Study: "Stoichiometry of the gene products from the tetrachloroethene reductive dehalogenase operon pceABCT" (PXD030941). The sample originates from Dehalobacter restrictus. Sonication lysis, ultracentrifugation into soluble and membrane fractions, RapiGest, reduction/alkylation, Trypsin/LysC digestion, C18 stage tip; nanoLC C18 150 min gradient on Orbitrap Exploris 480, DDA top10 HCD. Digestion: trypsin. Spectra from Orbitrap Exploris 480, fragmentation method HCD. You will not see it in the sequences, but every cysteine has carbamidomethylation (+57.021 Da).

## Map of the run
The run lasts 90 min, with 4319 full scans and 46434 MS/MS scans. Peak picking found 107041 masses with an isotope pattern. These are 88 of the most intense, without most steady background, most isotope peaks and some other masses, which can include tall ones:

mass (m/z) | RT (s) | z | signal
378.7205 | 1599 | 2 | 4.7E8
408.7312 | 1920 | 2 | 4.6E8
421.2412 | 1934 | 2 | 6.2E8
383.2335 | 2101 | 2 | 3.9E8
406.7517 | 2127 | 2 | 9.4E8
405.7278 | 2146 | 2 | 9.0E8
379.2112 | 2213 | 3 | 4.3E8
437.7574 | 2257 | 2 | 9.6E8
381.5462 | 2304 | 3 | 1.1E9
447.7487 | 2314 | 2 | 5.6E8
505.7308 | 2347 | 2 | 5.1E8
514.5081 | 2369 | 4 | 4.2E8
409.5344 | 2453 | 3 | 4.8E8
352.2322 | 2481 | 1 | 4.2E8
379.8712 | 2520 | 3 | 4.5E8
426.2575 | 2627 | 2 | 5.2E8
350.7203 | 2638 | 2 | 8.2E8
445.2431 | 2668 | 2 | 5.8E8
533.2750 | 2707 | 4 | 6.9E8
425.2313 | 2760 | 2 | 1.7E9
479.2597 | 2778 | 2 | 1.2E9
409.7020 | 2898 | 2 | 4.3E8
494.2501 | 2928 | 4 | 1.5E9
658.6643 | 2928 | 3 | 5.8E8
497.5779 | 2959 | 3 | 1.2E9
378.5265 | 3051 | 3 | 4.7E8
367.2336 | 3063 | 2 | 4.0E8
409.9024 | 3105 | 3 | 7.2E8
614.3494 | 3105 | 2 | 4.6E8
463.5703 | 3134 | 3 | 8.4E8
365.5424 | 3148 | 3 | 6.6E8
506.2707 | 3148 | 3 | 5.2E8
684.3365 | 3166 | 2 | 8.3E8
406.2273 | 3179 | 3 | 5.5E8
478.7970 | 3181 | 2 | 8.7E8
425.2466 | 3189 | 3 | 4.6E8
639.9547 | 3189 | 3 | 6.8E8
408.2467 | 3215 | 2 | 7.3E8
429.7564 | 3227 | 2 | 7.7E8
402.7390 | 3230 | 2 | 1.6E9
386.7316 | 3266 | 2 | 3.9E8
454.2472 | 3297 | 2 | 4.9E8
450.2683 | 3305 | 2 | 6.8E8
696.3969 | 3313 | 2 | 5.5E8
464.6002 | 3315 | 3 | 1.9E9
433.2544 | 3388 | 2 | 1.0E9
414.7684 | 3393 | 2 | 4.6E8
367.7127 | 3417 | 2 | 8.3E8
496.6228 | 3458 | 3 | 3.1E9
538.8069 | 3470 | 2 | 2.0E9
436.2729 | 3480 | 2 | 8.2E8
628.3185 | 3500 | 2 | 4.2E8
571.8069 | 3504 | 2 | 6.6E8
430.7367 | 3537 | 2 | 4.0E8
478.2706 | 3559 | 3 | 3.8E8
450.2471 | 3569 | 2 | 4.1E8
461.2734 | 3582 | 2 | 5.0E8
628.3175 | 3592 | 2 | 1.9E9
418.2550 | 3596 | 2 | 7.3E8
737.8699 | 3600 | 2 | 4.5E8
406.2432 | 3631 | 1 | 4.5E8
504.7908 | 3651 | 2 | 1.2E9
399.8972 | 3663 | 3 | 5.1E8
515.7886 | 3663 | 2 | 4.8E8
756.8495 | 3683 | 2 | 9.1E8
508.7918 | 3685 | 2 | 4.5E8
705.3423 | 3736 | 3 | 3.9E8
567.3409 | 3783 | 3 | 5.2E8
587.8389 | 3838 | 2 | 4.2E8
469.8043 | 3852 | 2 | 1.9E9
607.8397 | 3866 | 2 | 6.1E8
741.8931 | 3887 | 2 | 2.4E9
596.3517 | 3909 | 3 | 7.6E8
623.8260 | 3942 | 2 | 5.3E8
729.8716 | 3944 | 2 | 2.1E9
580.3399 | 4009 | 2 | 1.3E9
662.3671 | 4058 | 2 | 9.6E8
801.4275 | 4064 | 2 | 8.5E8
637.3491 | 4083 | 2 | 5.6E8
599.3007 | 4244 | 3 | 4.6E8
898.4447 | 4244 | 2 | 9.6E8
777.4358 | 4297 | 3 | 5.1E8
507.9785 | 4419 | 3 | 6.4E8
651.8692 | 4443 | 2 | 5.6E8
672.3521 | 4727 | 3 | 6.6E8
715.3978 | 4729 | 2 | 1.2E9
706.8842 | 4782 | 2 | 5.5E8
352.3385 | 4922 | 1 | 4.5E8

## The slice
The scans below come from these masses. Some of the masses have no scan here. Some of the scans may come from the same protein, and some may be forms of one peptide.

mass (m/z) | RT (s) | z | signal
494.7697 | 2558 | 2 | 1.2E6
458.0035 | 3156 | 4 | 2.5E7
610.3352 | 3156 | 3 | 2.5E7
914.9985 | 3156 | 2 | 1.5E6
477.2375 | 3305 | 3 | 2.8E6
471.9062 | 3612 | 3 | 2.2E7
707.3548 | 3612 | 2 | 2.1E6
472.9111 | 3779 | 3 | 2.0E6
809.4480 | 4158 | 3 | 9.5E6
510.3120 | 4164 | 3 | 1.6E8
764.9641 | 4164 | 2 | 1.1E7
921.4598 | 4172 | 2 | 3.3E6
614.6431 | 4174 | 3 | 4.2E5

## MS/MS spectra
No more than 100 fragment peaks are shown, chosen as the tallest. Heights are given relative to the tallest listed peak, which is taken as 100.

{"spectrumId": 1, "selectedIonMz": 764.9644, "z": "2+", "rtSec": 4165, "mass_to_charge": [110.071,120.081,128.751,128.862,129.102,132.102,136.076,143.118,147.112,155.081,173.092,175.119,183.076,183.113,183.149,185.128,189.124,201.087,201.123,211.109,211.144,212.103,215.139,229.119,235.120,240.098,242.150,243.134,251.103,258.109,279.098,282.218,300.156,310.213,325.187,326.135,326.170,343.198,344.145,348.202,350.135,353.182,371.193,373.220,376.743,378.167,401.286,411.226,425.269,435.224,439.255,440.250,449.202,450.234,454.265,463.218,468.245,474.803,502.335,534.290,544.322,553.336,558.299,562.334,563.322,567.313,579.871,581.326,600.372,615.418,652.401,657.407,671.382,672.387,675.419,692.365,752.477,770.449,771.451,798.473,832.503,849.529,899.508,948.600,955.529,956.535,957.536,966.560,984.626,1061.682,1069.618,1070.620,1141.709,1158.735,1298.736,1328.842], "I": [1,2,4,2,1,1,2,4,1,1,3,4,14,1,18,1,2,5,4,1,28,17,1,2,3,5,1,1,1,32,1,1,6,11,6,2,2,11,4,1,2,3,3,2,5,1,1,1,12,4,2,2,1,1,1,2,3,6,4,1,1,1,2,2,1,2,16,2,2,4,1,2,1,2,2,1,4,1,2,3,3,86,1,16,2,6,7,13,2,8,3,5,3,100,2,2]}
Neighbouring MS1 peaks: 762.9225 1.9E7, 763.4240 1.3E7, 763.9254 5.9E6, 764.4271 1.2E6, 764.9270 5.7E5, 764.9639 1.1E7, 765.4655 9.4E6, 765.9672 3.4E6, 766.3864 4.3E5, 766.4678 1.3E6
Call: EAGLPIVPHLTLLR, 0.99
From: D-alanine--D-alanine ligase (ddl, A0A857DIT1)
Assigned peaks: 175.119 y1; 401.286 y3; 502.335 y4; 615.418 y5; 752.477 y6; 849.529 y7; 425.269 y7^2+; 948.600 y8; 474.803 y8^2+; 1061.682 y9; 1158.735 y10; 579.871 y10^2+; 1328.842 y12; 201.087 b2; 258.109 b3; 371.193 b4; 468.245 b5; 581.326 b6; 832.503 y7-NH3; 1141.709 y10-NH3; 183.076 b2-H2O; 240.098 b3-H2O; 353.182 b4-H2O; 450.234 b5-H2O; 563.322 b6-H2O; 173.092 a2; 343.198 a4; 440.250 a5; 553.336 a6; 183.149 int. LP-CO; 211.144 int. LP; 215.139 int. LT; 235.120 int. PH; 242.150 int. AGL; 310.213 int. PIV; 348.202 int. PHL; 544.322 int. PIVPH; 562.334 int. PHLTL; 657.407 int. PIVPHL; 675.419 int. PHLTLL; 110.071 imm. H

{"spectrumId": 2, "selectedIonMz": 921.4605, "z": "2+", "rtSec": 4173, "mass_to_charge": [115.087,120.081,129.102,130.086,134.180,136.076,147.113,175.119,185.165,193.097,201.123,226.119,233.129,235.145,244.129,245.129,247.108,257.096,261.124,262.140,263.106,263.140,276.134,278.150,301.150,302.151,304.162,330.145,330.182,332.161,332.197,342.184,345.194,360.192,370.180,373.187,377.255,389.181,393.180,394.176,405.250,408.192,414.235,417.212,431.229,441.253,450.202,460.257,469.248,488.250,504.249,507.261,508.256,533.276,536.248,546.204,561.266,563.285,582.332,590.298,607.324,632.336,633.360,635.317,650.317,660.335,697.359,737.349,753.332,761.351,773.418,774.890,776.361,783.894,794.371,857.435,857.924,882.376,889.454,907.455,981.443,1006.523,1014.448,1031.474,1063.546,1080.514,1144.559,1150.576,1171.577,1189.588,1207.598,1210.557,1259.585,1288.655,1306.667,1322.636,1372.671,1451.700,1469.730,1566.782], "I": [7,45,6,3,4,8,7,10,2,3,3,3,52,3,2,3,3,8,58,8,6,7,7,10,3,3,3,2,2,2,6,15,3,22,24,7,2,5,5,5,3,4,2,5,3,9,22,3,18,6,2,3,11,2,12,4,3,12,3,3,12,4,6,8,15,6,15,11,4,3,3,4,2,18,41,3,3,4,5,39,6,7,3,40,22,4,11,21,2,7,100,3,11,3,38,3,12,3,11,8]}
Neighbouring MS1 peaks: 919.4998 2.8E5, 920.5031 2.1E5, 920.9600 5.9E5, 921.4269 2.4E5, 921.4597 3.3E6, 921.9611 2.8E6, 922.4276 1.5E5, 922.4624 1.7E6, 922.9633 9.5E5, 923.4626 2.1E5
Call: AGFPYVGSGVLGSSLGMDK, 0.99
From: D-alanine--D-alanine ligase (ddl, A0A857DIT1)
Assigned peaks: 147.113 y1; 262.140 y2; 393.180 y3; 450.202 y4; 563.285 y5; 650.317 y6; 737.349 y7; 794.371 y8; 907.455 y9; 1006.523 y10; 1063.546 y11; 1150.576 y12; 1207.598 y13; 1306.667 y14; 1469.730 y15; 1566.782 y16; 783.894 y16^2+; 857.435 y17^2+; 276.134 b3; 373.187 b4; 536.248 b5; 635.317 b6; 129.102 y1-H2O; 130.086 y1-NH3; 244.129 y2-H2O; 776.361 y8-H2O; 1189.588 y13-H2O; 1288.655 y14-H2O; 774.890 y16-H2O^2+; 345.194 a4; 508.256 a5; 607.324 a6; 201.123 int. SL; 233.129 int. PY-CO; 235.145 int. YV-CO; 245.129 int. FP; 261.124 int. PY; 263.140 int. YV; 301.150 int. VGSG; 302.151 int. GFP; 360.192 int. PYV; 408.192 int. FPY; 417.212 int. PYVG; 507.261 int. FPYV; 561.266 int. PYVGSG; 120.081 imm. F; 136.076 imm. Y

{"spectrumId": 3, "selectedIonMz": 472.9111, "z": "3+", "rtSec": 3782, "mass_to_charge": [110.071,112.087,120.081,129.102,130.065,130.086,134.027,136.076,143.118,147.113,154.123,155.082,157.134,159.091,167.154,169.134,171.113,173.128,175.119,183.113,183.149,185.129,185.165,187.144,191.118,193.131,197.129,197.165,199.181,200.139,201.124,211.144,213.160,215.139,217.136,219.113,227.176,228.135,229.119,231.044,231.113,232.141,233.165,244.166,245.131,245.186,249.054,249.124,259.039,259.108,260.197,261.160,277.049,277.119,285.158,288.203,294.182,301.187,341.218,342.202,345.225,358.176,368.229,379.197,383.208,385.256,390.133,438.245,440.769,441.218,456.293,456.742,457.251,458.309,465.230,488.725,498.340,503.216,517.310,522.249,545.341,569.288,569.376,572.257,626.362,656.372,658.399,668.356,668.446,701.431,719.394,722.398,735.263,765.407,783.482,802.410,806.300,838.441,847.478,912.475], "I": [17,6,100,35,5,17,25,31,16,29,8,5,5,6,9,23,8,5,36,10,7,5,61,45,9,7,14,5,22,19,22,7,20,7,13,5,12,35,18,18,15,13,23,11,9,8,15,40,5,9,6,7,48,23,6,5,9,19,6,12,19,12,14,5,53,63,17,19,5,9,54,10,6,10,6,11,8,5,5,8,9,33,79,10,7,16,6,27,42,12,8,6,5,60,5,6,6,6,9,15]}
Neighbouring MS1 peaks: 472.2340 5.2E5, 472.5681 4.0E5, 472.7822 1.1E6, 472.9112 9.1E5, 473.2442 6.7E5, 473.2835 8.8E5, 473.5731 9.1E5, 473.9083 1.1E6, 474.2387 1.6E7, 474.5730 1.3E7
Call: CDIIFPVMHGPK at M+3, 0.99
From: D-alanine--D-alanine ligase (ddl, A0A857DIT1)
Assigned peaks: 147.113 y1; 244.166 y2; 301.187 y3; 438.245 y4; 569.288 y5; 668.356 y6; 765.407 y7; 383.208 y7^2+; 912.475 y8; 456.742 y8^2+; 129.102 y1-H2O; 130.086 y1-NH3; 342.202 int. DII; 465.230 int. PVMH; 522.249 int. PVMHG; 110.071 imm. H; 120.081 imm. F

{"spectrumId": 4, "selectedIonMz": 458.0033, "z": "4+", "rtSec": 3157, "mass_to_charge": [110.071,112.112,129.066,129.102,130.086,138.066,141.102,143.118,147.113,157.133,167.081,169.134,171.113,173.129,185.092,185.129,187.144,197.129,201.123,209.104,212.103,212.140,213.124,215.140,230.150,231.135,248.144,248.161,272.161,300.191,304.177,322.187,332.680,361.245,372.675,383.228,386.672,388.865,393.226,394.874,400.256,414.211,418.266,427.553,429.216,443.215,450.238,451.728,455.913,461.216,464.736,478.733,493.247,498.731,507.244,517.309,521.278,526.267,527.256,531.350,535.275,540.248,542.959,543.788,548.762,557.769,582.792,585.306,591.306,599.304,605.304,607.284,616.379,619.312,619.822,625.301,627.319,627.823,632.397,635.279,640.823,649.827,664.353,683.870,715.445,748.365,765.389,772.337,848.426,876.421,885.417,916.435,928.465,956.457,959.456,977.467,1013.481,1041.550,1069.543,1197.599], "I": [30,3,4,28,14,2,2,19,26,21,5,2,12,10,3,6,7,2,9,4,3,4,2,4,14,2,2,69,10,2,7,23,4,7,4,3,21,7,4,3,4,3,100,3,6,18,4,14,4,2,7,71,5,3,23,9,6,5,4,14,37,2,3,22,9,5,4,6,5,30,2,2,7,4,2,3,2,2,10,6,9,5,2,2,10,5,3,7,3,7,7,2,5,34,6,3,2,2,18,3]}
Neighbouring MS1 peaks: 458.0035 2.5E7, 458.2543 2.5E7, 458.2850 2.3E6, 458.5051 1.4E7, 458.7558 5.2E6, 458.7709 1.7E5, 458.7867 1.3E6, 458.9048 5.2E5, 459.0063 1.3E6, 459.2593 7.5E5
Call: ALHADRYEIQTIGITK, 0.99
From: D-alanine--D-alanine ligase (ddl, A0A857DIT1)
Assigned peaks: 147.113 y1; 248.161 y2; 361.245 y3; 418.266 y4; 531.350 y5; 632.397 y6; 185.129 b2; 322.187 b3; 393.226 b4; 664.353 b6; 332.680 b6^2+; 414.211 b7^2+; 956.457 b8; 478.733 b8^2+; 1069.543 b9; 535.275 b9^2+; 1197.599 b10; 599.304 b10^2+; 649.827 b11^2+; 129.102 y1-H2O; 130.086 y1-NH3; 230.150 y2-H2O; 231.135 y2-NH3; 400.256 y4-H2O; 201.123 y4-NH3^2+; 304.177 b3-H2O; 526.267 b9-H2O^2+; 640.823 b11-H2O^2+; 157.133 a2; 928.465 a8; 1041.550 a9; 143.118 int. IG-CO; 171.113 int. IG; 187.144 int. TI-CO; 197.129 int. TI-H2O; 209.104 int. HA; 215.140 int. TI; 272.161 int. TIG; 110.071 imm. H

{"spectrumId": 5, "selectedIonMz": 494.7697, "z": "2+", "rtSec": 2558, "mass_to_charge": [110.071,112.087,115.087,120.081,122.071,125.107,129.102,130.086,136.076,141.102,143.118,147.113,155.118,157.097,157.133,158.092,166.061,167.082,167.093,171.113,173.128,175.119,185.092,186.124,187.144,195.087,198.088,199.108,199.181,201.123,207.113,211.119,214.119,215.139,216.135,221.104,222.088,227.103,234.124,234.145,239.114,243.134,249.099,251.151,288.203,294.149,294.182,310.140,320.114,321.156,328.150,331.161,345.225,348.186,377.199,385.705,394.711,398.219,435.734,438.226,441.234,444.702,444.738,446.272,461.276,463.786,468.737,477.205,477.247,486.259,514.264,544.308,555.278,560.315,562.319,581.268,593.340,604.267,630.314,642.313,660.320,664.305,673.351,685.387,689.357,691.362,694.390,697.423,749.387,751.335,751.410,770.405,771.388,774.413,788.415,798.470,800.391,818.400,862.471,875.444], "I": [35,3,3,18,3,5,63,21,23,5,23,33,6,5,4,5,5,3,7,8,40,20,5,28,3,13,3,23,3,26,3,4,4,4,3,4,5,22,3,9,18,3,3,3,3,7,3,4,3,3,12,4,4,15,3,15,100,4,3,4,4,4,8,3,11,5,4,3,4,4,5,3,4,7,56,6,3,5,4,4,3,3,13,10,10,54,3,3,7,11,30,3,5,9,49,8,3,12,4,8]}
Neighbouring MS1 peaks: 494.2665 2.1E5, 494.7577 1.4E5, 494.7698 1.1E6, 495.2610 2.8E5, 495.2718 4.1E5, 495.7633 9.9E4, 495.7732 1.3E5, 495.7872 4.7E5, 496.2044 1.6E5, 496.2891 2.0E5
Call: LSPETLNSK, 0.99
From: 4Fe-4S dicluster domain-containing protein (GQ588_09210, A0A857DK06)
Assigned peaks: 147.113 y1; 234.145 y2; 348.186 y3; 461.276 y4; 562.319 y5; 691.362 y6; 788.415 y7; 394.711 y7^2+; 875.444 y8; 438.226 y8^2+; 201.123 b2; 129.102 y1-H2O; 130.086 y1-NH3; 216.135 y2-H2O; 331.161 y3-NH3; 544.308 y5-H2O; 673.351 y6-H2O; 770.405 y7-H2O; 771.388 y7-NH3; 385.705 y7-H2O^2+; 173.128 a2; 486.259 parent-NH3^2+; 157.097 int. SP-CO; 167.082 int. SP-H2O; 185.092 int. SP; 187.144 int. TL-CO; 199.108 int. PE-CO; 215.139 int. TL; 227.103 int. PE; 310.140 int. PET-H2O; 328.150 int. PET; 441.234 int. PETL; 555.278 int. PETLN; 642.313 int. PETLNS
Probable second peptide in the scan: GLEENTGLR/2 at m/z 494.76, with 171.113 b2; 175.119 y1; 288.203 y2; 345.225 y3; 446.272 y4; 560.315 y5; 689.357 y6; 818.400 y7

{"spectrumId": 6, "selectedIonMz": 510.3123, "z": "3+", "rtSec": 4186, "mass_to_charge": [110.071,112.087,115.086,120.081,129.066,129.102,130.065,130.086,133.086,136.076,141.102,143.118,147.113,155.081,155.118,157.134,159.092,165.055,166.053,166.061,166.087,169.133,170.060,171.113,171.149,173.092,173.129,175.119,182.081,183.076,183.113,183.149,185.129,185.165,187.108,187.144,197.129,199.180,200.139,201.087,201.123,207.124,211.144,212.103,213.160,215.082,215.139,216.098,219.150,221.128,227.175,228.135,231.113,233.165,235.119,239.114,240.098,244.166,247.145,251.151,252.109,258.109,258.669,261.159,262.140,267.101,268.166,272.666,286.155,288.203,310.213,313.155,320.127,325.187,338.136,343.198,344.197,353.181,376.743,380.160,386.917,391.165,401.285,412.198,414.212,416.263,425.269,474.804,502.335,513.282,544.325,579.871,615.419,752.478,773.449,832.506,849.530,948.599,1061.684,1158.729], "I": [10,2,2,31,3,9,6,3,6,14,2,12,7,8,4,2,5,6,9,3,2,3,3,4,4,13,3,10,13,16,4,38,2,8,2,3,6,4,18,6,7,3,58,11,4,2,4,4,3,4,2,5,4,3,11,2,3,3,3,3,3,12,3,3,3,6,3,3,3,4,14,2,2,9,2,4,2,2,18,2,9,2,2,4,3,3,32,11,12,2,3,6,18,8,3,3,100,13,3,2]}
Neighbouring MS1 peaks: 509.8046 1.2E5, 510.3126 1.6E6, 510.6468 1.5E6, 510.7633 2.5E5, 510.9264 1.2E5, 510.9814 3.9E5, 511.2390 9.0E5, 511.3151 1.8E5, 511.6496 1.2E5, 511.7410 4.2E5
The same neutral mass as scan 1, at another charge and at about the same time. Shared peaks include scan 1's y6, y7, y7^2+, y8, y8^2+, y9, y10 and y10^2+.
Call: EAGLPIVPHLTLLR, 0.99
From: D-alanine--D-alanine ligase (ddl, A0A857DIT1)
Assigned peaks: 175.119 y1; 288.203 y2; 401.285 y3; 502.335 y4; 615.419 y5; 752.478 y6; 376.743 y6^2+; 849.530 y7; 425.269 y7^2+; 948.599 y8; 474.804 y8^2+; 1061.684 y9; 1158.729 y10; 579.871 y10^2+; 201.087 b2; 258.109 b3; 832.506 y7-NH3; 416.263 y7-H2O^2+; 183.076 b2-H2O; 240.098 b3-H2O; 353.181 b4-H2O; 173.092 a2; 268.166 int. GLP; 310.213 int. PIV; 544.325 int. PIVPH; 110.071 imm. H; 112.087 imm. R-NH3

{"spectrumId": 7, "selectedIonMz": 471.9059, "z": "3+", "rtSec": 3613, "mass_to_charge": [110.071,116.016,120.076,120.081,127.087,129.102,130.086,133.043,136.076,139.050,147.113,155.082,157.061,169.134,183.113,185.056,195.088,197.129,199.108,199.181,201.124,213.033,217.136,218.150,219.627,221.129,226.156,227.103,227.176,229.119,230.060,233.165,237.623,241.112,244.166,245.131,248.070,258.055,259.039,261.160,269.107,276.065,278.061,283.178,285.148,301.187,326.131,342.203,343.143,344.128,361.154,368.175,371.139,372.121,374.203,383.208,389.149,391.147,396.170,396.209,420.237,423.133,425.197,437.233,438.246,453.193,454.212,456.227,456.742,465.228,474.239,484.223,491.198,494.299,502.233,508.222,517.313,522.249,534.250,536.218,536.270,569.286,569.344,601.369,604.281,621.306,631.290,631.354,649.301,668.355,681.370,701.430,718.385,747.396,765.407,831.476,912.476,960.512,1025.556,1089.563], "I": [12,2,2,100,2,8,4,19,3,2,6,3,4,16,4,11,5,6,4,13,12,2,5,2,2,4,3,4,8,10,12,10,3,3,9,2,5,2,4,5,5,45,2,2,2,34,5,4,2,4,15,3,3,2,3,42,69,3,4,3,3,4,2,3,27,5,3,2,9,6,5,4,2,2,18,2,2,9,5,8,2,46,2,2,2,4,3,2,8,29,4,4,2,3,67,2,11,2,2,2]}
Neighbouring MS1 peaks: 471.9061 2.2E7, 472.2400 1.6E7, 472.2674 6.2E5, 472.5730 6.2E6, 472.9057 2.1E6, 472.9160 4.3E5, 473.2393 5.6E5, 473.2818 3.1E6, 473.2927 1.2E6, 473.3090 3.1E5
Call: CDIIFPVMHGPK, 0.99
From: D-alanine--D-alanine ligase (ddl, A0A857DIT1)
Assigned peaks: 147.113 y1; 244.166 y2; 301.187 y3; 438.246 y4; 219.627 y4^2+; 569.286 y5; 285.148 y5^2+; 668.355 y6; 765.407 y7; 383.208 y7^2+; 912.476 y8; 456.742 y8^2+; 1025.556 y9; 276.065 b2; 389.149 b3; 502.233 b4; 649.301 b5; 129.102 y1-H2O; 130.086 y1-NH3; 226.156 y2-H2O; 283.178 y3-H2O; 420.237 y4-H2O; 258.055 b2-H2O; 371.139 b3-H2O; 484.223 b4-H2O; 631.290 b5-H2O; 133.043 a1; 248.070 a2; 361.154 a3; 474.239 a4; 621.306 a5; 127.087 int. GP-CO; 155.082 int. GP; 169.134 int. PV-CO; 195.088 int. HG; 197.129 int. PV; 199.181 int. II-CO; 201.124 int. DI-CO; 217.136 int. FP-CO; 227.176 int. II; 229.119 int. DI; 233.165 int. IF-CO; 241.112 int. MH-CO; 245.131 int. FP; 261.160 int. IF; 269.107 int. MH; 326.131 int. MHG; 342.203 int. DII; 368.175 int. VMH; 425.197 int. VMHG; 465.228 int. PVMH; 522.249 int. PVMHG; 110.071 imm. H; 120.081 imm. F

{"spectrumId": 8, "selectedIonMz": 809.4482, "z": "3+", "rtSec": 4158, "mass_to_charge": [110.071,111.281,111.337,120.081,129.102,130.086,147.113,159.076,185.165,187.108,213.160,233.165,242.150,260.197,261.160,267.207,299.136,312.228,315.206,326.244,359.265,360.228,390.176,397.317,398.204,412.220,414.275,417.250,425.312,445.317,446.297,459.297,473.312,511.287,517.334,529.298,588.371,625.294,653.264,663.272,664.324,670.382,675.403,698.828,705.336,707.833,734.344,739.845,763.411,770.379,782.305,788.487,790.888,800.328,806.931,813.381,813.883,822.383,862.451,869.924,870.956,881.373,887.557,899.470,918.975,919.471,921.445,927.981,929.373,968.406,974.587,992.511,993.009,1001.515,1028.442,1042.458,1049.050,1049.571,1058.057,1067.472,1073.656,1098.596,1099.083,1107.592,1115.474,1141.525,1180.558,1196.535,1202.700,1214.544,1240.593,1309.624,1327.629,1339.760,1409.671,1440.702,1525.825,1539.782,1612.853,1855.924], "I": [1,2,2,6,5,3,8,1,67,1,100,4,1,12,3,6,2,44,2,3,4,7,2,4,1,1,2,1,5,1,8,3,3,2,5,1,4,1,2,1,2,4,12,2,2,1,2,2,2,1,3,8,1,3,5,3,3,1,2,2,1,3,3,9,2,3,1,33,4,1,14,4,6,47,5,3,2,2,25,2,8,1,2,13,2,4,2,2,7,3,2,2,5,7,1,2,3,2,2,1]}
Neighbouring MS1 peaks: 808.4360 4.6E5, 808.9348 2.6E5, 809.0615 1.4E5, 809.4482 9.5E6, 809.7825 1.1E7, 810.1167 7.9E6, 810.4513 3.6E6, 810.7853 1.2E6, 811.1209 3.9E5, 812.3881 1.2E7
Call: VLVIFGGQSGEHEVSVISAASVIK, 0.99
From: D-alanine--D-alanine ligase (ddl, A0A857DIT1)
Assigned peaks: 147.113 y1; 260.197 y2; 359.265 y3; 446.297 y4; 517.334 y5; 588.371 y6; 675.403 y7; 788.487 y8; 887.557 y9; 974.587 y10; 1073.656 y11; 1202.700 y12; 1339.760 y13; 670.382 y13^2+; 1525.825 y15; 763.411 y15^2+; 1612.853 y16; 806.931 y16^2+; 870.956 y17^2+; 899.470 y18^2+; 927.981 y19^2+; 1001.515 y20^2+; 1058.057 y21^2+; 1107.592 y22^2+; 213.160 b2; 312.228 b3; 425.312 b4; 1539.782 b15; 129.102 y1-H2O; 130.086 y1-NH3; 862.451 y17-NH3^2+; 918.975 y19-H2O^2+; 919.471 y19-NH3^2+; 992.511 y20-H2O^2+; 993.009 y20-NH3^2+; 1049.050 y21-H2O^2+; 1098.596 y22-H2O^2+; 1099.083 y22-NH3^2+; 185.165 a2; 397.317 a4; 159.076 int. SA; 187.108 int. VS; 233.165 int. IF-CO; 261.160 int. IF; 326.244 int. LVI; 360.228 int. VIF; 390.176 int. FGGQ; 417.250 int. VIFG; 473.312 int. LVIF; 110.071 imm. H; 120.081 imm. F

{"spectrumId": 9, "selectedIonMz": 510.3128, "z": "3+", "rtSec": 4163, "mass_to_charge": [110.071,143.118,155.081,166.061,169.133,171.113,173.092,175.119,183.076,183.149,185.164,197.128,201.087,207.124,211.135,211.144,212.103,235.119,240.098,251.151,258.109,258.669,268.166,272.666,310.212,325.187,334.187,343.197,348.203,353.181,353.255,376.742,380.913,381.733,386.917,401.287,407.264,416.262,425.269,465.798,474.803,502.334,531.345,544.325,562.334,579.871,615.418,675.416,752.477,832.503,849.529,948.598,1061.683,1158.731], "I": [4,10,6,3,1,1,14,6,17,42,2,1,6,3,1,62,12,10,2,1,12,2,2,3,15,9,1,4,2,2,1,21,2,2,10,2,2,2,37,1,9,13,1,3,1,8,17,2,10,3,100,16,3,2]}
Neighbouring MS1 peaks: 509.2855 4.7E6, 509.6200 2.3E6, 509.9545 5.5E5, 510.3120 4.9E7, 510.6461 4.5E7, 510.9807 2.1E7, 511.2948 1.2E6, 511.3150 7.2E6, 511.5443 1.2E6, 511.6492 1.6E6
The same precursor as scan 6 and at about the same time. Recurring here: scan 6's y6^2+, y7, y7^2+, y8, y8^2+, y9, y10 and y10^2+.
Call: EAGLPIVPHLTLLR, 0.99
From: D-alanine--D-alanine ligase (ddl, A0A857DIT1)
Assigned peaks: 175.119 y1; 401.287 y3; 502.334 y4; 615.418 y5; 752.477 y6; 376.742 y6^2+; 849.529 y7; 425.269 y7^2+; 948.598 y8; 474.803 y8^2+; 1061.683 y9; 531.345 y9^2+; 1158.731 y10; 579.871 y10^2+; 201.087 b2; 258.109 b3; 832.503 y7-NH3; 416.262 y7-H2O^2+; 465.798 y8-H2O^2+; 183.076 b2-H2O; 240.098 b3-H2O; 353.181 b4-H2O; 173.092 a2; 143.118 int. GL-CO; 169.133 int. VP-CO; 171.113 int. GL; 183.149 int. LP-CO; 197.128 int. VP; 207.124 int. PH-CO; 211.144 int. LP; 235.119 int. PH; 251.151 int. HL; 268.166 int. GLP; 310.212 int. PIV; 334.187 int. VPH; 348.203 int. PHL; 407.264 int. PIVP; 544.325 int. PIVPH; 562.334 int. PHLTL; 675.416 int. PHLTLL; 110.071 imm. H

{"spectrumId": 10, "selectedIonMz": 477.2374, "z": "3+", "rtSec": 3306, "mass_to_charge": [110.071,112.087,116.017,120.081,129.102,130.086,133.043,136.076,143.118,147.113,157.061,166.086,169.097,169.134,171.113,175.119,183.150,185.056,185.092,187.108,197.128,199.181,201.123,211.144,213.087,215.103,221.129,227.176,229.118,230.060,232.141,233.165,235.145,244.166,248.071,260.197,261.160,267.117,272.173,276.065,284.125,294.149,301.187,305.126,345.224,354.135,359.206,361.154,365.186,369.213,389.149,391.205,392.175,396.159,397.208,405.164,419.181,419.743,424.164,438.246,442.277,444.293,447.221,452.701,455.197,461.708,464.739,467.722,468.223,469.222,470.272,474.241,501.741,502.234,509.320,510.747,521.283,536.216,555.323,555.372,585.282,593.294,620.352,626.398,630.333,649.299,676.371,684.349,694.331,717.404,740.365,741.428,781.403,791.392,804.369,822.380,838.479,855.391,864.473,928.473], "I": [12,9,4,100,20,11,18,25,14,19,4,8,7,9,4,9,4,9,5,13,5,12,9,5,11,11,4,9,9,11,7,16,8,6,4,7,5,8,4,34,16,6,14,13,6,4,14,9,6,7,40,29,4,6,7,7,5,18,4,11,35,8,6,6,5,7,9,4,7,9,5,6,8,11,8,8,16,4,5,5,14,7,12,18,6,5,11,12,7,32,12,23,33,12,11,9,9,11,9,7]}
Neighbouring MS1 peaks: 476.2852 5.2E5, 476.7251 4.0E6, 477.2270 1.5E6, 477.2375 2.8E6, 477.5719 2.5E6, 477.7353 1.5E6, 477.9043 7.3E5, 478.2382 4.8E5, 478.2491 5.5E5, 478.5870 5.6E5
Relative to scan 7, the neutral mass is about 15.99 Da heavier. Shared peaks include scan 7's b2, b3, b4, b5, y1, y2, y3 and y4. Shifted by that mass, divided by the ion's charge: that scan's y5 to 585.282, y6 to 684.349, y7 to 781.403, y7^2+ to 391.205, y8 to 928.473.
Call: CDIIFPVM[Oxidation]HGPK, 0.99
From: D-alanine--D-alanine ligase (ddl, A0A857DIT1)
Assigned peaks: 147.113 y1; 244.166 y2; 301.187 y3; 438.246 y4; 585.282 y5; 684.349 y6; 781.403 y7; 391.205 y7^2+; 928.473 y8; 464.739 y8^2+; 521.283 y9^2+; 276.065 b2; 389.149 b3; 502.234 b4; 649.299 b5; 129.102 y1-H2O; 130.086 y1-NH3; 620.352 y6-CH4SO; 717.404 y7-CH4SO; 359.206 y7-CH4SO^2+; 864.473 y8-CH4SO; 133.043 a1; 248.071 a2; 361.154 a3; 474.241 a4; 110.071 imm. H; 120.081 imm. F

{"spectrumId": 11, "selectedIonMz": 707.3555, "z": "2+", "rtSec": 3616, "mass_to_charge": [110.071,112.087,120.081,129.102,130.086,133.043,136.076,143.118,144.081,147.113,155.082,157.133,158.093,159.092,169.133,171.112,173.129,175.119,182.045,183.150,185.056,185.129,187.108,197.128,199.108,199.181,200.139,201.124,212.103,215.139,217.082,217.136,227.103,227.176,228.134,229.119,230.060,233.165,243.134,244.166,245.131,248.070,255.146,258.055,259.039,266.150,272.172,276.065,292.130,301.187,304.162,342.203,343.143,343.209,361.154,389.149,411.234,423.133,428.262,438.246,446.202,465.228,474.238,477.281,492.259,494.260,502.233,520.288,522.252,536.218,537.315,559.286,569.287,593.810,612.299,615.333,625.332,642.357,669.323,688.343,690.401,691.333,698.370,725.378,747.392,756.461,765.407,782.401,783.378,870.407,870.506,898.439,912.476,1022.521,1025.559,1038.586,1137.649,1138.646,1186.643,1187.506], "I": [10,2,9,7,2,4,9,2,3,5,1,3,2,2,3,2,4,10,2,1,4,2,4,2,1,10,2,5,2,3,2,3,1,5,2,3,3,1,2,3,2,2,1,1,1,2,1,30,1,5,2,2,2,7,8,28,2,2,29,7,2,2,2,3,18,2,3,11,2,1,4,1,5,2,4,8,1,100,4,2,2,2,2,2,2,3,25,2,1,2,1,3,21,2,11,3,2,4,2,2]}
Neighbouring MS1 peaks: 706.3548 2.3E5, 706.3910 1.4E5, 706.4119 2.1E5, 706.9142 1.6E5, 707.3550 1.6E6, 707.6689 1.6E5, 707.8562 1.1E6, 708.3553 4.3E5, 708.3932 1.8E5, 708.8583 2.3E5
Same neutral mass as scan 7, in a different charge state and at about the same time. Shared peaks include scan 7's y1, y2, y3, y4, y5, y7, y8 and y9.
Call: CDIIFPVMHGPK, 0.99
From: D-alanine--D-alanine ligase (ddl, A0A857DIT1)
Assigned peaks: 147.113 y1; 244.166 y2; 301.187 y3; 438.246 y4; 569.287 y5; 765.407 y7; 912.476 y8; 1025.559 y9; 1138.646 y10; 276.065 b2; 389.149 b3; 502.233 b4; 129.102 y1-H2O; 130.086 y1-NH3; 258.055 b2-H2O; 133.043 a1; 248.070 a2; 361.154 a3; 474.238 a4; 342.203 int. DII; 465.228 int. PVMH; 522.252 int. PVMHG; 110.071 imm. H; 120.081 imm. F

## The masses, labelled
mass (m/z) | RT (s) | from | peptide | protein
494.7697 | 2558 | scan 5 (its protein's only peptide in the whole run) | LSPETLNSK | 4Fe-4S dicluster domain-containing protein (A0A857DK06) (rests on one peptide)
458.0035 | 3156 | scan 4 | ALHADRYEIQTIGITK | ddl
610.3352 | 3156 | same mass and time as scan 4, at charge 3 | ALHADRYEIQTIGITK | ddl
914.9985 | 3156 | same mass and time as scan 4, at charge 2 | ALHADRYEIQTIGITK | ddl
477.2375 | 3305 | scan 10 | CDIIFPVM[Oxidation]HGPK | ddl
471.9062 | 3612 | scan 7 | CDIIFPVMHGPK | ddl
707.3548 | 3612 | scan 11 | CDIIFPVMHGPK | ddl
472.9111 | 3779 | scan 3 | CDIIFPVMHGPK at M+3 | ddl
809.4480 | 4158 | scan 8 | VLVIFGGQSGEHEVSVISAASVIK | ddl
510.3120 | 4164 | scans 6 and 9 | EAGLPIVPHLTLLR | ddl
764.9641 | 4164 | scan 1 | EAGLPIVPHLTLLR | ddl
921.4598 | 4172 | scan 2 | AGFPYVGSGVLGSSLGMDK | ddl
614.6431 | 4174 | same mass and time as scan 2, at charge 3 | AGFPYVGSGVLGSSLGMDK | ddl

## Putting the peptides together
- Scans 1, 2, 3, 4, 6, 7, 8, 9, 10 and 11: 5 peptides of D-alanine--D-alanine ligase (ddl, A0A857DIT1). These scans cover residues 7-46, 98-109, 122-140 and 149-162 of its 364 residues.